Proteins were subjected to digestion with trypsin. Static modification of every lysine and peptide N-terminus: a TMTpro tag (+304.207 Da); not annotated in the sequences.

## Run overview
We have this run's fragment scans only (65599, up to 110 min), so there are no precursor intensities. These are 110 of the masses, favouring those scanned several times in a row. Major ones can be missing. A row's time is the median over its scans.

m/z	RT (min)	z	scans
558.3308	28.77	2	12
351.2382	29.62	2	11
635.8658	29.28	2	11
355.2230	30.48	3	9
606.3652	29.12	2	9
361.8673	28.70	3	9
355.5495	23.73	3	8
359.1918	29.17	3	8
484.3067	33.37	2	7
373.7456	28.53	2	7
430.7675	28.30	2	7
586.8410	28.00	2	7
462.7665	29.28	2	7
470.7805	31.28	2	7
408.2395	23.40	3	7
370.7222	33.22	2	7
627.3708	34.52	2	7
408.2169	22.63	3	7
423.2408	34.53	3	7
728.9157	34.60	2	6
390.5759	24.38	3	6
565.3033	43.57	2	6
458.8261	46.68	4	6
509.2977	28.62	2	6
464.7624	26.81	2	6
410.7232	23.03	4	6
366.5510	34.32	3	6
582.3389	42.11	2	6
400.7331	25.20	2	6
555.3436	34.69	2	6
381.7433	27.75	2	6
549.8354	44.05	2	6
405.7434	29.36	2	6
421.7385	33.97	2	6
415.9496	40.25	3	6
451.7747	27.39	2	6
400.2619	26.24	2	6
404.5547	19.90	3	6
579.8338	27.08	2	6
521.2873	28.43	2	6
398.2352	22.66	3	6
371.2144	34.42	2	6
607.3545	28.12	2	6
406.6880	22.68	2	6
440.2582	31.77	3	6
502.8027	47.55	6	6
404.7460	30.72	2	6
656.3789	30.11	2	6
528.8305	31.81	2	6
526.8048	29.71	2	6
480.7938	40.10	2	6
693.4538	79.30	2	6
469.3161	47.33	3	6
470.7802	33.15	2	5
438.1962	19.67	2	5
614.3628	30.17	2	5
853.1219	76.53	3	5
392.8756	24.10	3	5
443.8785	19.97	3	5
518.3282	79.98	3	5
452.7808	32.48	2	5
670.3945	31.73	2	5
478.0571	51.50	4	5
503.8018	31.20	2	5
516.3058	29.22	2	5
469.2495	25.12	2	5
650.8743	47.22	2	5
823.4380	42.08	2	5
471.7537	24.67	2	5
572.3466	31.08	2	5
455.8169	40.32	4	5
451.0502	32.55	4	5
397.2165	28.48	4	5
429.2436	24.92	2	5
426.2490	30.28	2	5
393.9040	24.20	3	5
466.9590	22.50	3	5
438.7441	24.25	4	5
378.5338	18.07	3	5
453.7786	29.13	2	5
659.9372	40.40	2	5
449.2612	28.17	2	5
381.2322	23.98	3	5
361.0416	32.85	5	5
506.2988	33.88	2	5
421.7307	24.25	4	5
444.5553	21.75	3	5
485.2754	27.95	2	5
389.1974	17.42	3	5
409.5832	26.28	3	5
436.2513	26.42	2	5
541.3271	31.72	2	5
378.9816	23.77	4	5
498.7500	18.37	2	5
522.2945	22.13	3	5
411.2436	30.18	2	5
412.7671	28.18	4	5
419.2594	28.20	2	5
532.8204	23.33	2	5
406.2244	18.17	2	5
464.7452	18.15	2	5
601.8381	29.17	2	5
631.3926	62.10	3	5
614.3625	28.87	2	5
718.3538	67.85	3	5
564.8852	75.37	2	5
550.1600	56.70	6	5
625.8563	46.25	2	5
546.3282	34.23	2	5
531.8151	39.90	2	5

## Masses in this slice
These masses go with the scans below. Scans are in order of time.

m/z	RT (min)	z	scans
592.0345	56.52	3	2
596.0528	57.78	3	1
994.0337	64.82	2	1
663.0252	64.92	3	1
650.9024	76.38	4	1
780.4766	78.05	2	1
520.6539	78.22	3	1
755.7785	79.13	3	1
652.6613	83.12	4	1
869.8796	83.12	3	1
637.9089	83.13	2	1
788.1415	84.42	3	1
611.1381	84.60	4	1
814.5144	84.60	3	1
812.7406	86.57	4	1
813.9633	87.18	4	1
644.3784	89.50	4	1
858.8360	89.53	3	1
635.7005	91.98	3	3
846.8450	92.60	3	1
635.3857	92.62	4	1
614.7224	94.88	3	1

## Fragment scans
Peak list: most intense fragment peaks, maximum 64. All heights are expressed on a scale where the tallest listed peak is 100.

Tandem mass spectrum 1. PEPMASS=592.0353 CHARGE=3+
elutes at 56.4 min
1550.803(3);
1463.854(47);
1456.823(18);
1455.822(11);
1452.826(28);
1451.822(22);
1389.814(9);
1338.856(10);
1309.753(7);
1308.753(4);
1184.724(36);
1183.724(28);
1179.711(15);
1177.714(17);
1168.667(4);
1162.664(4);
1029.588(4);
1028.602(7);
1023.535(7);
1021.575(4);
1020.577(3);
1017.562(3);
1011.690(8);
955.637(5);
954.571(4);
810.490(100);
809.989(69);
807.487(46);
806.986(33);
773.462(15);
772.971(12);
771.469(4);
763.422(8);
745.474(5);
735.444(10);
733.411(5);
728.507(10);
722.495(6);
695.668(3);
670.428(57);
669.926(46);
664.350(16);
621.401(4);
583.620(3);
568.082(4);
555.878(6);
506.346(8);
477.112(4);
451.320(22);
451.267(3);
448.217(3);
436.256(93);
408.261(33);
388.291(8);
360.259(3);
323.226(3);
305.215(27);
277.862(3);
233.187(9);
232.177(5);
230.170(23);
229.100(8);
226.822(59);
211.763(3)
Assigned peaks: y1 = 451.320 | y3 = 1011.690 | y3 2+ = 506.346 | y4 2+ = 555.878 | y5 2+ = 621.401 | y6 = 1338.856 | y6 2+ = 669.926 | b1 = 436.256 | b3 = 664.350 | b4 = 763.422 | a1 = 408.261 | cleaved tag = 305.215 | y6 2+ M+1 = 670.428
Proposed peptide: MPMVQKK
How sure: 98%
Not ruled out: nothing close

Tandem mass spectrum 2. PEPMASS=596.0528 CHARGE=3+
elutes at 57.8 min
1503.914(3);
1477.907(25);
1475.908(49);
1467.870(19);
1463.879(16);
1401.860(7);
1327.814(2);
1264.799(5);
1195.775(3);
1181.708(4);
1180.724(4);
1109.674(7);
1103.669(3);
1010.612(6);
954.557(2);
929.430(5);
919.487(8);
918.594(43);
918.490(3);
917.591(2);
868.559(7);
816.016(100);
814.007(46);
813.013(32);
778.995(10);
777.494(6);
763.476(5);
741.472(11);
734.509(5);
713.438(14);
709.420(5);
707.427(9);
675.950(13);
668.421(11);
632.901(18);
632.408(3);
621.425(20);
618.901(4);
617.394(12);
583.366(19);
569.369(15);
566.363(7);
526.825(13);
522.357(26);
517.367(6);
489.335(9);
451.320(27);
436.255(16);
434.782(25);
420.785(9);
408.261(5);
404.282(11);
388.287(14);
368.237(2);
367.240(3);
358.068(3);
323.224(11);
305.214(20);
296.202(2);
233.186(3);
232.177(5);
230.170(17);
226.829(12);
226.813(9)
Assigned peaks: y1 = 451.320 | y2 = 522.357 | y3 = 621.425 | y4 = 734.509 | y6 = 918.594 | y7 2+ = 675.950 | b1 = 436.255 | b2 = 868.559 | b2 2+ = 434.782 | b4 2+ = 526.825 | b5 2+ = 583.366 | b6 = 1264.799 | b6 2+ = 632.901 | b7 2+ = 668.421 | a1 = 408.261 | int(KPS) = 617.394 | cleaved tag = 305.214
Proposed peptide: MKPSIVAK
How sure: 99%
Not ruled out: nothing close

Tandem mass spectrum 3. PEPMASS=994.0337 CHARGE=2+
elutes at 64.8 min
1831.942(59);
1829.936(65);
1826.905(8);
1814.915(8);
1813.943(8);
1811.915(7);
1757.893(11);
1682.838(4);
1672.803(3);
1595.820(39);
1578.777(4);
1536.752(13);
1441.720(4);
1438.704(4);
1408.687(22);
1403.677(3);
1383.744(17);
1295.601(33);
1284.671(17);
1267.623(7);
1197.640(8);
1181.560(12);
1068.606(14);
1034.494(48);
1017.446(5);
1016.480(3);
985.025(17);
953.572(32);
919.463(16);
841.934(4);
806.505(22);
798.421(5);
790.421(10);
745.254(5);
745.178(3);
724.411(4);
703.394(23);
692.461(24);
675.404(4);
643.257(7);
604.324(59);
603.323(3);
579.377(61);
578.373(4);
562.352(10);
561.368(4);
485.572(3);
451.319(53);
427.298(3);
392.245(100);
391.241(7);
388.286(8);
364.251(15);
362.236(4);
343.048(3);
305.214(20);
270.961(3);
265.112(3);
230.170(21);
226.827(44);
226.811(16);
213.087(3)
Assigned peaks: y1 = 451.319 | y2 = 579.377 | y3 = 692.461 | y4 = 806.505 | y5 = 953.572 | y6 = 1068.606 | y7 = 1197.640 | y8 = 1284.671 | y9 = 1383.744 | y11 = 1595.820 | y11 2+ = 798.421 | b1 = 392.245 | b3 = 604.324 | b4 = 703.394 | b5 = 790.421 | b6 = 919.463 | b7 = 1034.494 | b8 = 1181.560 | b9 = 1295.601 | b10 = 1408.687 | b11 = 1536.752 | y2-H2O = 561.368 | y2-NH3 = 562.352 | b7-H2O = 1016.480 | a1 = 364.251 | p-H2O 2+ = 985.025 | int(PD) = 213.087 | int(PDVSED) = 643.257 | cleaved tag = 305.214
Proposed peptide: SPDVSEDFNIQK
How sure: 99%
Not ruled out: nothing close

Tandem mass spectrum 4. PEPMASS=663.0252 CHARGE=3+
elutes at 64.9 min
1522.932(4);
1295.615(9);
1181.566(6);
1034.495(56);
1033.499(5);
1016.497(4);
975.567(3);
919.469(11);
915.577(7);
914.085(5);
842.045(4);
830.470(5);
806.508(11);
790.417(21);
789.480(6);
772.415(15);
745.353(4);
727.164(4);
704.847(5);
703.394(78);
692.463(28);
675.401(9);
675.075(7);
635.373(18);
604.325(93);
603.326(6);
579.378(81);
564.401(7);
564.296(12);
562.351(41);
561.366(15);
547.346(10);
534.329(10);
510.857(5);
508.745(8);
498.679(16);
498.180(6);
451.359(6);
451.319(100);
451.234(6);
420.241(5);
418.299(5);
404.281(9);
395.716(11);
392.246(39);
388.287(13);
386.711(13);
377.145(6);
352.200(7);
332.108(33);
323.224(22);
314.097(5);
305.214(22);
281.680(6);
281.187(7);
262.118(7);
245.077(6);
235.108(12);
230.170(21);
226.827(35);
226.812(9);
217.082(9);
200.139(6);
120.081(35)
Same neutral mass as scan 3, in a different charge state and at about the same time. Recurring here: scan 3's b6, b7, b8, b9, y1, y2, y3 and y4.
Assigned peaks: y1 = 451.319 | y2 = 579.378 | y3 = 692.463 | y4 = 806.508 | b1 = 392.246 | b3 = 604.325 | b4 = 703.394 | b6 = 919.469 | b7 = 1034.495 | b8 = 1181.566 | b9 = 1295.615 | y2-H2O = 561.366 | y2-NH3 = 562.351 | y2-NH3 2+ = 281.680 | y4-NH3 = 789.480 | b5-H2O = 772.415 | a4 = 675.401 | int(SE) = 217.082 | int(ED) = 245.077 | int(FN) = 262.118 | int(SED-H2O) = 314.097 | int(SED) = 332.108 | int(DFN) = 377.145 | F immonium = 120.081 | cleaved tag = 305.214
Proposed peptide: SPDVSEDFNIQK
How sure: 99%
Not ruled out: nothing close

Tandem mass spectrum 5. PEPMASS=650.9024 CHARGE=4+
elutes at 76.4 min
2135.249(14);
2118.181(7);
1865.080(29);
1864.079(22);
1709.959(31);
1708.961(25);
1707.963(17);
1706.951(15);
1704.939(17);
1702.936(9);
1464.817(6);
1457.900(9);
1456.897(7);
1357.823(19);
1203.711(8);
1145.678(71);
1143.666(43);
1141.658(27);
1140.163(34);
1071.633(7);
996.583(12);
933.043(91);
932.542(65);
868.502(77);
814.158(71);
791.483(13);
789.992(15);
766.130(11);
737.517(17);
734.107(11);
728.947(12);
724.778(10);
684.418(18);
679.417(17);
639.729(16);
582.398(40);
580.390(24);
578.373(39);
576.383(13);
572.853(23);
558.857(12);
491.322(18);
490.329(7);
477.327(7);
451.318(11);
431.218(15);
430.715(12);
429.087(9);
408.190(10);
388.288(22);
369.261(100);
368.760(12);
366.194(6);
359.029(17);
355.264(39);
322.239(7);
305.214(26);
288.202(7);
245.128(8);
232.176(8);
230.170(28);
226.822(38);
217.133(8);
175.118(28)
Assigned peaks: y1 = 175.118 | y2 = 288.202 | y5 = 684.418 | y7 = 868.502 | y9 = 1357.823 | y9 2+ = 679.417 | y10 = 1456.897 | y10 2+ = 728.947 | y13 = 1864.079 | y13 2+ = 932.542 | b1 = 737.517 | b1 2+ = 369.261 | b3 2+ = 491.322 | b4 2+ = 572.853 | b7 3+ = 578.373 | b9 3+ = 639.729 | b11 3+ = 734.107 | int(PFY) = 408.190 | int(PFYVGK) = 996.583 | cleaved tag = 305.214 | y13 2+ M+1 = 933.043 | y10 M+1 = 1457.900 | y13 M+1 = 1865.080
Proposed peptide: KPFYVGKPSPWIIR
How sure: 99%
Not ruled out: nothing close

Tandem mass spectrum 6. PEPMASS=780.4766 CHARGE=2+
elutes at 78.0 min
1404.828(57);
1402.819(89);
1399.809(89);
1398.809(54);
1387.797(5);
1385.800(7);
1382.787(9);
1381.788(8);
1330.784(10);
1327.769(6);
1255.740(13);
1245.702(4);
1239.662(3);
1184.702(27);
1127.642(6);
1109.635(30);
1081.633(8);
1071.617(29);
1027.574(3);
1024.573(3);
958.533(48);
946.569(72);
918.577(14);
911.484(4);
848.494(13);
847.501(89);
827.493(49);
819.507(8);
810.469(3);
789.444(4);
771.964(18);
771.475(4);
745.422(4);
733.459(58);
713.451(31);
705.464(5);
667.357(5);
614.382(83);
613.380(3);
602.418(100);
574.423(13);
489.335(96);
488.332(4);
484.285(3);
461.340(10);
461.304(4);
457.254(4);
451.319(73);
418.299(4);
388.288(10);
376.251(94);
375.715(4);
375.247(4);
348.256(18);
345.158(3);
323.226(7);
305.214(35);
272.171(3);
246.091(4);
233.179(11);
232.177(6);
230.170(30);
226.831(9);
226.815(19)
Assigned peaks: y1 = 451.319 | y2 = 614.382 | y3 = 713.451 | y4 = 827.493 | y5 = 958.533 | y6 = 1071.617 | y7 = 1184.702 | b1 = 376.251 | b2 = 489.335 | b3 = 602.418 | b4 = 733.459 | b5 = 847.501 | b6 = 946.569 | b7 = 1109.635 | y4-NH3 = 810.469 | a1 = 348.256 | a2 = 461.340 | a3 = 574.423 | a4 = 705.464 | a5 = 819.507 | a6 = 918.577 | a7 = 1081.633 | p-H2O 2+ = 771.475 | p-NH3 2+ = 771.964 | int(MN) = 246.091 | int(MNV) = 345.158 | cleaved tag = 305.214
Proposed peptide: ALLMNVYK
How sure: 75%
Not ruled out: AILMNVYK, probability 25%
The I/L forms fit the peaks equally well.

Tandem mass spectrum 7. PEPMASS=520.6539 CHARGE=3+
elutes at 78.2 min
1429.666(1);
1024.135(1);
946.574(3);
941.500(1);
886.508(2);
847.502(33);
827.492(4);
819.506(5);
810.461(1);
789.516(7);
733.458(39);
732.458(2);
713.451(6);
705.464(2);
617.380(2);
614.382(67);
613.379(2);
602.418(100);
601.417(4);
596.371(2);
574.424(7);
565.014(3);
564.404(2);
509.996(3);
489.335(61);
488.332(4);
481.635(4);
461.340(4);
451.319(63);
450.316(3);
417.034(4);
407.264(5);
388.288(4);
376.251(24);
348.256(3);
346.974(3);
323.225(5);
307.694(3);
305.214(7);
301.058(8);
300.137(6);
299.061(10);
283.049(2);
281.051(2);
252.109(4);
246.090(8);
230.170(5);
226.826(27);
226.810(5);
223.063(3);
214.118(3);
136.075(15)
Assigned peaks: y1 = 451.319 | y2 = 614.382 | y2 2+ = 307.694 | y3 = 713.451 | y4 = 827.492 | b1 = 376.251 | b2 = 489.335 | b3 = 602.418 | b4 = 733.458 | b5 = 847.502 | b6 = 946.574 | y2-H2O = 596.371 | y4-NH3 = 810.461 | y5-NH3 = 941.500 | a1 = 348.256 | a2 = 461.340 | a3 = 574.424 | a4 = 705.464 | a5 = 819.506 | int(NV) = 214.118 | int(MN) = 246.090 | Y immonium = 136.075 | cleaved tag = 305.214
Proposed peptide: ALLMNVYK
How sure: 75%
Not ruled out: AILMNVYK, probability 25%
The I/L forms fit the peaks equally well.

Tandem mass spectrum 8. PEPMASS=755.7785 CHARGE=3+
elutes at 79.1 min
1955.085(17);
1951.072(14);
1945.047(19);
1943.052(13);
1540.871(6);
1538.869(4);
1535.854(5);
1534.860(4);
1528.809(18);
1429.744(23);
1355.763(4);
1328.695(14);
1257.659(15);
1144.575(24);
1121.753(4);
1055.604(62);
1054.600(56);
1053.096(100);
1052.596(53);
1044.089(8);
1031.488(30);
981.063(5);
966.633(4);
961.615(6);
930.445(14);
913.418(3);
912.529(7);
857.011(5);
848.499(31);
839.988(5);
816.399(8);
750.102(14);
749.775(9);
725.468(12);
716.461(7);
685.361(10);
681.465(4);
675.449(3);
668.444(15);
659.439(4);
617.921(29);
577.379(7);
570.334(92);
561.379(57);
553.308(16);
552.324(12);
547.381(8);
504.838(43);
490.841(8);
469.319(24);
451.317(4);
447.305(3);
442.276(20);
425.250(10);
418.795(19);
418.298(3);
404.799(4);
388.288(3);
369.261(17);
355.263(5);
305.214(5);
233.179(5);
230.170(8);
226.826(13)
Assigned peaks: y4 = 442.276 | y5 = 570.334 | y6 = 685.361 | y7 = 816.399 | y8 = 930.445 | y9 = 1031.488 | y10 = 1144.575 | y11 = 1257.659 | y12 = 1328.695 | y13 = 1429.744 | y14 = 1528.809 | b1 2+ = 369.261 | b2 2+ = 418.795 | b3 2+ = 469.319 | b4 2+ = 504.838 | b5 = 1121.753 | b5 2+ = 561.379 | b6 2+ = 617.921 | b7 2+ = 668.444 | b8 2+ = 725.468 | b10 2+ = 848.499 | b11 2+ = 912.529 | y4-NH3 = 425.250 | y5-NH3 = 553.308 | y8-NH3 = 913.418 | b7-H2O 2+ = 659.439 | b8-H2O 2+ = 716.461 | b10-NH3 2+ = 839.988 | p-H2O 3+ = 749.775 | p-NH3 3+ = 750.102 | cleaved tag = 305.214
Proposed peptide: KVTALLTNMDQPLGR
How sure: 99%
Not ruled out: nothing close

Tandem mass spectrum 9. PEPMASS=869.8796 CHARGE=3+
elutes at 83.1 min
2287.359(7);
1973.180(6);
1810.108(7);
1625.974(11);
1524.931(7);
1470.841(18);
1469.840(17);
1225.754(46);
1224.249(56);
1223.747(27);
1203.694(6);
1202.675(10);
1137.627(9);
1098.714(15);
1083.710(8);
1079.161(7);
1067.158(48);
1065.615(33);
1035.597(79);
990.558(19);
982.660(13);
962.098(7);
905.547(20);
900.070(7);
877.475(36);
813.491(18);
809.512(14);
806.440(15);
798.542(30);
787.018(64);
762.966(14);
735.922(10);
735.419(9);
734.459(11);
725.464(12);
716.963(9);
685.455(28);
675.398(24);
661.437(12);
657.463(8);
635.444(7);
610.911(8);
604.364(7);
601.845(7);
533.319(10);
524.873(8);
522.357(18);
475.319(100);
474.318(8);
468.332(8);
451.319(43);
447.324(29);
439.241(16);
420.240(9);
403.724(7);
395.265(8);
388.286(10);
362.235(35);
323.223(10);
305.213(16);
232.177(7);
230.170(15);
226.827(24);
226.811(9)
Assigned peaks: y1 = 451.319 | y2 = 522.357 | y3 = 635.444 | y5 = 809.512 | y7 = 1035.597 | y8 2+ = 734.459 | y9 = 1524.931 | y9 2+ = 762.966 | y10 = 1625.974 | y10 2+ = 813.491 | y12 = 1810.108 | y12 2+ = 905.547 | y13 2+ = 962.098 | y15 2+ = 1067.158 | b1 = 362.235 | b2 = 475.319 | b4 = 685.455 | b5 = 798.542 | b7 = 982.660 | b8 = 1083.710 | b10 2+ = 787.018 | b12 2+ = 900.070 | b14 = 1973.180 | b16 2+ = 1079.161 | a2 = 447.324 | a4 = 657.463 | int(PLIA) = 395.265 | cleaved tag = 305.213
Proposed peptide: GIPLIAITGKPESSLAK
How sure: 99%
Not ruled out: nothing close

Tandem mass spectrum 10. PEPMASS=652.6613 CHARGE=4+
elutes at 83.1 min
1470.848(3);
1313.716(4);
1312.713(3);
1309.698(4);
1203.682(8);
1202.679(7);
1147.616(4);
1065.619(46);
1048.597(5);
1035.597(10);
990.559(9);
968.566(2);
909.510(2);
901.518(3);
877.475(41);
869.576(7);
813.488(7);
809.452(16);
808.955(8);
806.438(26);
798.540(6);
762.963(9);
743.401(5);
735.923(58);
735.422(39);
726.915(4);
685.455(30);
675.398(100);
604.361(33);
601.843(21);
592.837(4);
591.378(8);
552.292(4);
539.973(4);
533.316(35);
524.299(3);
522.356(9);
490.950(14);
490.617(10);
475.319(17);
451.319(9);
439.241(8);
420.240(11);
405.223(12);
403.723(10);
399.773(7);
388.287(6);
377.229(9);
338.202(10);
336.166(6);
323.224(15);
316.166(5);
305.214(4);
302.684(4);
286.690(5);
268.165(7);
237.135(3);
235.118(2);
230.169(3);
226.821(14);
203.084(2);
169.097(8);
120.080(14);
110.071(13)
The same neutral mass as scan 9, in a different charge state and at about the same time. Shared peaks include scan 9's b2, b4, b5, y1, y2, y7, y9 2+ and y10 2+.
Assigned peaks: y1 = 451.319 | y2 = 522.356 | y7 = 1035.597 | y9 2+ = 762.963 | y10 2+ = 813.488 | b2 = 475.319 | b4 = 685.455 | b5 = 798.540 | b6 = 869.576 | cleaved tag = 305.214
Proposed peptide: GIPLIAITGKPESSLAK
How sure: 90%
Not ruled out: nothing close

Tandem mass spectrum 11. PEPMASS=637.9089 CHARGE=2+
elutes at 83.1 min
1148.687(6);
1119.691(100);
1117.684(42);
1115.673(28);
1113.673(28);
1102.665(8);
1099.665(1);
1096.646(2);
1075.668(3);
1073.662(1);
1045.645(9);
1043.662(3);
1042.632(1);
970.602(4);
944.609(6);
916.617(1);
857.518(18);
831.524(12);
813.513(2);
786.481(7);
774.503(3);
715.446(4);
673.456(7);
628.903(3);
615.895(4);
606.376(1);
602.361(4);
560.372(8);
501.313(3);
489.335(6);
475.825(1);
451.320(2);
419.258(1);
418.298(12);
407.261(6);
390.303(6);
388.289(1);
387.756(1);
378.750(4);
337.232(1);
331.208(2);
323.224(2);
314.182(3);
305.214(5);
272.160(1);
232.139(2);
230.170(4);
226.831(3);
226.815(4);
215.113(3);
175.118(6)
Assigned peaks: y1 = 175.118 | y2 = 232.139 | y3 = 331.208 | y5 = 501.313 | y6 = 602.361 | y7 = 715.446 | y8 = 786.481 | y9 = 857.518 | b1 = 418.298 | b2 = 489.335 | b3 = 560.372 | b4 = 673.456 | b5 = 774.503 | b6 = 831.524 | b7 = 944.609 | y2-NH3 = 215.113 | y3-NH3 = 314.182 | b6-H2O = 813.513 | a1 = 390.303 | a7 = 916.617 | p-H2O 2+ = 628.903 | int(LTG) = 272.160 | cleaved tag = 305.214
Proposed peptide: LAALTGLVGR
How sure: 99%
Not ruled out: nothing close

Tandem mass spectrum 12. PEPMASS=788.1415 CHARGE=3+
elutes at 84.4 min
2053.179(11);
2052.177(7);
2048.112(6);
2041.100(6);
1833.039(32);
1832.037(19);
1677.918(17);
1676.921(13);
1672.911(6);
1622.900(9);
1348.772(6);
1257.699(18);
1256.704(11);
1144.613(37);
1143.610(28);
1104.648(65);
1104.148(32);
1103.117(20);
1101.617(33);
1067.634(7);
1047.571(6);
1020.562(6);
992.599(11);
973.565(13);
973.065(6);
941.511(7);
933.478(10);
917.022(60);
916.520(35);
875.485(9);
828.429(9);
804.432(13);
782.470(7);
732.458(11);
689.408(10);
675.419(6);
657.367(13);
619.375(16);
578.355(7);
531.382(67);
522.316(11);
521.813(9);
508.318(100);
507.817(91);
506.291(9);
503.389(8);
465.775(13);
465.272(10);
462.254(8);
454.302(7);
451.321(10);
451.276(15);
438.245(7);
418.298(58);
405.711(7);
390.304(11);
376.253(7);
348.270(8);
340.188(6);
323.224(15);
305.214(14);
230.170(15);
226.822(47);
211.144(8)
Assigned peaks: y6 = 992.599 | y9 = 1348.772 | y14 = 1832.037 | y14 2+ = 916.520 | y15 2+ = 973.065 | b1 = 418.298 | b2 = 531.382 | a1 = 390.304 | a2 = 503.389 | p-NH3 3+ = 782.470 | cleaved tag = 305.214 | y14 2+ M+1 = 917.022 | y15 2+ M+1 = 973.565 | y14 M+1 = 1833.039
Proposed peptide: LIPLTTAEQVGKWAAR
How sure: 90%
Not ruled out: nothing close

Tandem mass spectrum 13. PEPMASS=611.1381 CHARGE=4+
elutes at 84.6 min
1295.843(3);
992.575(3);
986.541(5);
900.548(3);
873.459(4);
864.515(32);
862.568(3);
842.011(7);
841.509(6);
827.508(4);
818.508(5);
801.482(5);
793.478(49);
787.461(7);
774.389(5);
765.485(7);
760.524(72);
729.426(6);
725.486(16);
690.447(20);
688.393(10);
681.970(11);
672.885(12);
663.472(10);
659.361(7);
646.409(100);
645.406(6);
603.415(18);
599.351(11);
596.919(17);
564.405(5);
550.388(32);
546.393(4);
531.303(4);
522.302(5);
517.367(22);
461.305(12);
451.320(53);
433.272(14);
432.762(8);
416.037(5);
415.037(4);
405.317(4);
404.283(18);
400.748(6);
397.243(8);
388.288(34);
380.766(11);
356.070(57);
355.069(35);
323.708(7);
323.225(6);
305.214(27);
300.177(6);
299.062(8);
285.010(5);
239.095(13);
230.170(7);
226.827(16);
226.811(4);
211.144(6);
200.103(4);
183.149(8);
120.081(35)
Assigned peaks: y1 = 451.320 | y2 = 550.388 | y3 = 663.472 | y4 = 760.524 | y4 2+ = 380.766 | y5 2+ = 596.919 | y7 2+ = 681.970 | y8 2+ = 725.486 | b1 = 404.283 | b2 = 517.367 | b3 = 646.409 | b4 = 793.478 | b5 = 864.515 | b6 = 992.575 | b10 2+ = 841.509 | a4 = 765.485 | int(PL-CO) = 183.149 | int(AQ) = 200.103 | int(PL) = 211.144 | int(LK) = 546.393 | int(GLK) = 603.415 | int(SGLK) = 690.447 | F immonium = 120.081 | cleaved tag = 305.214 | b10 2+ M+1 = 842.011
Proposed peptide: VIEFAQSGLKPLVK
How sure: 99%
Not ruled out: nothing close

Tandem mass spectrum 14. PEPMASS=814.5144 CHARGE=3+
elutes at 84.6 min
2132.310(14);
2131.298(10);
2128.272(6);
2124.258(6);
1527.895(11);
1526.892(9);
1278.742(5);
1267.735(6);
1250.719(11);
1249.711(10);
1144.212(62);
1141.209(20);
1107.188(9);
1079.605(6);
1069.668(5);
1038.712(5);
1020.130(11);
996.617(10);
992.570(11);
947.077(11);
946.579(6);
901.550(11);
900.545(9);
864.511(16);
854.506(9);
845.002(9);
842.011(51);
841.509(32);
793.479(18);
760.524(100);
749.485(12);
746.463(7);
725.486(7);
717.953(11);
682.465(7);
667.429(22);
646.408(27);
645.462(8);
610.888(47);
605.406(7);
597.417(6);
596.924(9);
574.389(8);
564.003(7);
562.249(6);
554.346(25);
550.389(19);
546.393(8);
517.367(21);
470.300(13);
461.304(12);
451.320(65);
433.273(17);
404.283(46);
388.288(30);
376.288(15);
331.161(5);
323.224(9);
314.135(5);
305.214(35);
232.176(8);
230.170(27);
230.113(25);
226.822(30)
The same neutral mass as scan 13, in a different charge state and at about the same time. The peaks in common include scan 13's b4, b5, b6, b10 2+, y1, y2, y4 and y8 2+.
Assigned peaks: y1 = 451.320 | y2 = 550.389 | y4 = 760.524 | y8 2+ = 725.486 | b1 = 404.283 | b2 = 517.367 | b3 = 646.408 | b4 = 793.479 | b5 = 864.511 | b6 = 992.570 | b7 = 1079.605 | b9 = 1249.711 | b10 2+ = 841.509 | b12 2+ = 946.579 | y3-H2O = 645.462 | a1 = 376.288 | cleaved tag = 305.214 | b10 2+ M+1 = 842.011 | b12 2+ M+1 = 947.077 | b9 M+1 = 1250.719
Proposed peptide: VIEFAQSGLKPLVK
How sure: 99%
Not ruled out: nothing close

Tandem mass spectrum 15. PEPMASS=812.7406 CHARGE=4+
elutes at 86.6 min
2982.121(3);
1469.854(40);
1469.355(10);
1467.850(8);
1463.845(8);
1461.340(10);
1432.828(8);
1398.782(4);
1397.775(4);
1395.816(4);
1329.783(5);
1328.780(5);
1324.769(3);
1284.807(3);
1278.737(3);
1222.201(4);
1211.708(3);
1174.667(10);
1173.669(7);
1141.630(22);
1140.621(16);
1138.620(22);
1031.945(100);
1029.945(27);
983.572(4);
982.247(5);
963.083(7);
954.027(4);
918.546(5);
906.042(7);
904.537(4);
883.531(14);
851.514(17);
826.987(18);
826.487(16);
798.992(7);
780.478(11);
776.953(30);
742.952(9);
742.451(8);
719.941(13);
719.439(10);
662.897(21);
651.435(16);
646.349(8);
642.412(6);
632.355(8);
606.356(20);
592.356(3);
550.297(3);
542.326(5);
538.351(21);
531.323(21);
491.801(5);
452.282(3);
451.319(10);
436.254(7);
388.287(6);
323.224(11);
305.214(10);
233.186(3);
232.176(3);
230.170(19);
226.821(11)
Assigned peaks: y1 = 451.319 | y2 = 538.351 | y3 = 651.435 | y4 = 780.478 | y5 = 851.514 | y6 2+ = 642.412 | y8 2+ = 742.451 | y9 2+ = 798.992 | y11 2+ = 906.042 | b1 = 436.254 | b2 = 550.297 | b3 2+ = 491.801 | b4 2+ = 542.326 | b5 = 1211.708 | b5 2+ = 606.356 | b6 2+ = 662.897 | b7 2+ = 719.439 | b8 2+ = 776.953 | b9 2+ = 826.487 | b11 2+ = 918.546 | cleaved tag = 305.214 | b7 2+ M+1 = 719.941 | y8 2+ M+1 = 742.952 | b9 2+ M+1 = 826.987
Proposed peptide: MNKTQLIDVIAEKAELSK
How sure: 99%
Not ruled out: nothing close

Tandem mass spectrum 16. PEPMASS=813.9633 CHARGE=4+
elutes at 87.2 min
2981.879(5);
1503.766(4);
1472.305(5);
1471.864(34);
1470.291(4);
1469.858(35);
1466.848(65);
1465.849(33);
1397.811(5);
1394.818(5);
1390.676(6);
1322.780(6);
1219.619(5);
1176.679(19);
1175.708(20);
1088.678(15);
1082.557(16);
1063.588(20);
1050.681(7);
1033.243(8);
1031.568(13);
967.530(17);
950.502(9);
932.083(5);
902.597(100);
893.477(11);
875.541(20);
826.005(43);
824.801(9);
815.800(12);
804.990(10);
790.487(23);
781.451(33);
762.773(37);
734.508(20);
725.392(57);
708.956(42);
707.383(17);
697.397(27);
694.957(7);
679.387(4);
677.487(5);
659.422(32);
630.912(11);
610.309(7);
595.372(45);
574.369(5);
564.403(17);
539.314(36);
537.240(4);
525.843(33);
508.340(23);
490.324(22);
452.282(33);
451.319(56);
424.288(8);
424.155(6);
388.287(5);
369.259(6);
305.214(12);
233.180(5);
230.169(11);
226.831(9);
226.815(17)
Assigned peaks: y1 = 451.319 | y2 = 508.340 | y3 = 595.372 | y4 = 781.451 | y5 = 967.530 | y6 = 1082.557 | y7 = 1219.619 | y7 2+ = 610.309 | y9 = 1390.676 | y10 = 1503.766 | b1 2+ = 369.259 | b3 2+ = 490.324 | b4 = 1050.681 | b4 2+ = 525.843 | b5 2+ = 574.369 | b6 2+ = 630.912 | b7 2+ = 659.422 | b8 2+ = 708.956 | b9 2+ = 790.487 | b10 2+ = 826.005 | b11 2+ = 875.541 | b12 2+ = 932.083 | b16 3+ = 762.773 | b17 3+ = 824.801 | y5-NH3 = 950.502 | int(GNHD) = 424.155 | cleaved tag = 305.214
Proposed peptide: KLEAPLGVYAVLGNHDWWSGK
How sure: 99%
Not ruled out: nothing close

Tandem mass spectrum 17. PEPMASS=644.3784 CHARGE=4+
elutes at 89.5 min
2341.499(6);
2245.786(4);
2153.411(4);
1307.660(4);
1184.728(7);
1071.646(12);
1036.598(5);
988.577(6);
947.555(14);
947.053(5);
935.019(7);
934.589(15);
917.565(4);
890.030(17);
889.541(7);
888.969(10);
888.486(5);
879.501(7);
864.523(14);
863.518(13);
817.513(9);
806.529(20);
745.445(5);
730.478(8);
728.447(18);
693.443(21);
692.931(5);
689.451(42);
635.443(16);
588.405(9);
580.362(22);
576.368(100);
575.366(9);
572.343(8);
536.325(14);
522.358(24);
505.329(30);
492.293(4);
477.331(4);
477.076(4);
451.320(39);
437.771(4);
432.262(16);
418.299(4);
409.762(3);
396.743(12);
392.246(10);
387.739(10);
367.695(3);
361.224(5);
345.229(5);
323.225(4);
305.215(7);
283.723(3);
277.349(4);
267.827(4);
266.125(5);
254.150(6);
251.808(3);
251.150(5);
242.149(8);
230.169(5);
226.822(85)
Assigned peaks: y1 = 451.320 | y2 = 580.362 | y3 = 693.443 | y4 = 806.529 | y5 = 934.589 | y6 = 1071.646 | y6 2+ = 536.325 | y7 = 1184.728 | y9 2+ = 692.931 | y10 2+ = 728.447 | y13 2+ = 879.501 | b1 = 392.246 | b2 = 505.329 | b3 = 576.368 | b4 = 689.451 | b5 = 817.513 | b7 = 988.577 | y5-NH3 = 917.565 | y14-NH3 2+ = 935.019 | a2 = 477.331 | int(LQ) = 242.149 | int(IH) = 251.150 | int(HQ) = 266.125 | int(IHQL) = 492.293 | cleaved tag = 305.215
Proposed peptide: SIALQGNMATVIHQLIEK
How sure: 99%
Not ruled out: nothing close

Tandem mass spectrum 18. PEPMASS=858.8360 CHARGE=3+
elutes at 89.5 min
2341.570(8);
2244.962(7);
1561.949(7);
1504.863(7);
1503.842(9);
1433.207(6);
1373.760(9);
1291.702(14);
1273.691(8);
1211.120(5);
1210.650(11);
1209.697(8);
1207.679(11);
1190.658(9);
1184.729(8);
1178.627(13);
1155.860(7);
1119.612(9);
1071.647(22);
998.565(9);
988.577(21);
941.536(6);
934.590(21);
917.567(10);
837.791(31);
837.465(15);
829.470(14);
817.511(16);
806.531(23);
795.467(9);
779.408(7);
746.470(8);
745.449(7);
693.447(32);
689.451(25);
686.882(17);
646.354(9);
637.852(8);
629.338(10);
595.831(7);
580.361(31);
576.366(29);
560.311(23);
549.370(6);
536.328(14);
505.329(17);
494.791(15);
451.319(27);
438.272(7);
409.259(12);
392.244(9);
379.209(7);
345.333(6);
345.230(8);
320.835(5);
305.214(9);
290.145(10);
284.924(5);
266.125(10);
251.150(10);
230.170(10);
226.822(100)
The same neutral mass as scan 17, in a different charge state and at about the same time. The peaks in common include that scan's y1, y2, y3, y4, y5, y6, y6 2+ and y7.
Assigned peaks: y1 = 451.319 | y2 = 580.361 | y3 = 693.447 | y4 = 806.531 | y5 = 934.590 | y6 = 1071.647 | y6 2+ = 536.328 | y7 = 1184.729 | b1 = 392.244 | b2 = 505.329 | b3 = 576.366 | b4 = 689.451 | b5 = 817.511 | b7 = 988.577 | b8 = 1119.612 | b9 = 1190.658 | b10 = 1291.702 | b12 = 1503.842 | b15 2+ = 941.536 | y5-NH3 = 917.567 | b10-H2O = 1273.691 | int(IH) = 251.150 | int(HQ) = 266.125 | int(IHQ) = 379.209 | cleaved tag = 305.214
Proposed peptide: SIALQGNMATVIHQLIEK
How sure: 99%
Not ruled out: nothing close

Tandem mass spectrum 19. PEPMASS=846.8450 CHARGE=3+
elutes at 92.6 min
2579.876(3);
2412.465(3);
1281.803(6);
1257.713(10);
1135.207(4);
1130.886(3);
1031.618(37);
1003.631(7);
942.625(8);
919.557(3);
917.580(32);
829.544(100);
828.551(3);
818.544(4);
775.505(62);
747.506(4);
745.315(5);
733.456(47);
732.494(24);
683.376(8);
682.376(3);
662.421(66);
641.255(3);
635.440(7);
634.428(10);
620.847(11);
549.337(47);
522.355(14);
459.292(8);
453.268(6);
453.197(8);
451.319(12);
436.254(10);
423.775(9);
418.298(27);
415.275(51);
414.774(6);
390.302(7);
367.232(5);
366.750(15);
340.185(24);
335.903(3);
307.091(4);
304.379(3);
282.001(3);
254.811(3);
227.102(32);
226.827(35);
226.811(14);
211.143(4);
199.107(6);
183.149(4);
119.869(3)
Assigned peaks: y1 = 451.319 | y2 = 522.355 | y3 = 635.440 | y4 = 732.494 | y4 2+ = 366.750 | y5 = 829.544 | y5 2+ = 415.275 | y6 = 942.625 | y9 = 1281.803 | b1 = 436.254 | b2 = 549.337 | b3 = 662.421 | b4 = 733.456 | b6 = 917.580 | b7 = 1031.618 | b9 = 1257.713 | a3 = 634.428 | a7 = 1003.631 | int(LP-CO) = 183.149 | int(PE-CO) = 199.107 | int(LP) = 211.143 | int(PE) = 227.102 | int(PEI) = 340.185 | int(PEPE) = 453.197 | int(PEIL) = 453.268
Proposed peptide: MILALANPEPEILPPLAK
How sure: 99%
Not ruled out: nothing close

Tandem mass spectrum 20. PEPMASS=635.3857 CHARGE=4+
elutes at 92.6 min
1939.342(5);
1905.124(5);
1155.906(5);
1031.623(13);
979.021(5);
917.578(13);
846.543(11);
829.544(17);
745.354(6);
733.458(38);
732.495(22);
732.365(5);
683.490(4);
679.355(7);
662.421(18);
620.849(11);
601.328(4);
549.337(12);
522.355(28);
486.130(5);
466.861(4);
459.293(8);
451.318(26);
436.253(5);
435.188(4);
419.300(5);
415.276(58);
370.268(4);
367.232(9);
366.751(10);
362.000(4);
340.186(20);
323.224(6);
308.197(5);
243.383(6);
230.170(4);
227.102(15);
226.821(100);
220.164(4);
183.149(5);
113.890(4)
The same neutral mass as scan 19, in a different charge state and at about the same time. Recurring here: that scan's b6, b7, y1, y2, y4, y4 2+, y5 and y5 2+.
Assigned peaks: y1 = 451.318 | y2 = 522.355 | y4 = 732.495 | y4 2+ = 366.751 | y5 = 829.544 | y5 2+ = 415.276 | b1 = 436.253 | b2 = 549.337 | b3 = 662.421 | b4 = 733.458 | b5 = 846.543 | b6 = 917.578 | b7 = 1031.623 | int(PE) = 227.102 | int(LPP) = 308.197 | int(PEI) = 340.186
Proposed peptide: MILALANPEPEILPPLAK
How sure: 99%
Not ruled out: nothing close

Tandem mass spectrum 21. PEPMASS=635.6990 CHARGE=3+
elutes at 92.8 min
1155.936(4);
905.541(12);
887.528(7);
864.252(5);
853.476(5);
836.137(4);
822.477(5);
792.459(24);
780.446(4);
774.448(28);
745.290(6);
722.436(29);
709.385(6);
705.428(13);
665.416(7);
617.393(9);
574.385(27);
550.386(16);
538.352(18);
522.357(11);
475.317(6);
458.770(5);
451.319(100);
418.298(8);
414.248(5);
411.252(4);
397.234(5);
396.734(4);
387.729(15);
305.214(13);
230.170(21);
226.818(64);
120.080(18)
Assigned peaks: y1 = 451.319 | y2 = 550.386 | y3 = 665.416 | y4 = 722.436 | y5 = 853.476 | b1 = 418.298 | b2 = 475.317 | b3 = 574.385 | b4 = 705.428 | b5 = 792.459 | b6 = 905.541 | b5-H2O = 774.448 | b6-H2O = 887.528 | F immonium = 120.080 | cleaved tag = 305.214
Proposed peptide: IGVMSLFMGDVK
How sure: 99%
Not ruled out: nothing close

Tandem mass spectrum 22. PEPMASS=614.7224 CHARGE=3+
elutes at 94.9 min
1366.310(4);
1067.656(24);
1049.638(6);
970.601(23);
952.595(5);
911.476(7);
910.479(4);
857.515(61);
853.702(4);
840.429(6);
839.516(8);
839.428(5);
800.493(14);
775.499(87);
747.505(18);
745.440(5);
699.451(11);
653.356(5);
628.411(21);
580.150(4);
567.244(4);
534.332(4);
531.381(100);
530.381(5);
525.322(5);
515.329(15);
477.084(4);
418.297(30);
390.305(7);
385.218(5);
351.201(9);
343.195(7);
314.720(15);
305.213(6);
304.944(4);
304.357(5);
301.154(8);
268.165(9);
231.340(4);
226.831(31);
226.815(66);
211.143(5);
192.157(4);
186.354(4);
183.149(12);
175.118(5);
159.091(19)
Assigned peaks: y1 = 175.118 | y4 = 515.329 | y5 = 628.411 | y6 = 699.451 | y7 = 800.493 | y8 = 857.515 | y9 = 970.601 | y10 = 1067.656 | y10 2+ = 534.332 | b1 = 418.297 | b2 = 531.381 | b4 = 775.499 | y3-NH3 = 385.218 | y9-H2O = 952.595 | y10-H2O = 1049.638 | y10-H2O 2+ = 525.322 | a1 = 390.305 | a4 = 747.505 | int(LP-CO) = 183.149 | int(LP) = 211.143 | int(PLG) = 268.165 | int(LGTA) = 343.195 | cleaved tag = 305.213
Proposed peptide: ILPFPLGTALIQVR
How sure: 99%
Not ruled out: nothing close

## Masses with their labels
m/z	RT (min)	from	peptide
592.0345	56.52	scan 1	MPMVQKK
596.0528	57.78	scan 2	MKPSIVAK
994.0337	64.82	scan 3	SPDVSEDFNIQK
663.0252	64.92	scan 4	SPDVSEDFNIQK
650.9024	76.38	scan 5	KPFYVGKPSPWIIR
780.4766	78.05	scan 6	ALLMNVYK (I or L uncertain)
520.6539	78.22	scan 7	ALLMNVYK (I or L uncertain)
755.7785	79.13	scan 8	KVTALLTNMDQPLGR
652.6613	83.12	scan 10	GIPLIAITGKPESSLAK
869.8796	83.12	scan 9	GIPLIAITGKPESSLAK
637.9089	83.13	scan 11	LAALTGLVGR
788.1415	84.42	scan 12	LIPLTTAEQVGKWAAR
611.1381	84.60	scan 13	VIEFAQSGLKPLVK
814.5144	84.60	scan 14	VIEFAQSGLKPLVK
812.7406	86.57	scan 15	MNKTQLIDVIAEKAELSK
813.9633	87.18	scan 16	KLEAPLGVYAVLGNHDWWSGK
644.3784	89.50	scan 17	SIALQGNMATVIHQLIEK
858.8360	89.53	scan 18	SIALQGNMATVIHQLIEK
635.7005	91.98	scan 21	IGVMSLFMGDVK
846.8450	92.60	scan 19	MILALANPEPEILPPLAK
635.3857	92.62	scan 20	MILALANPEPEILPPLAK
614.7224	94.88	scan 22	ILPFPLGTALIQVR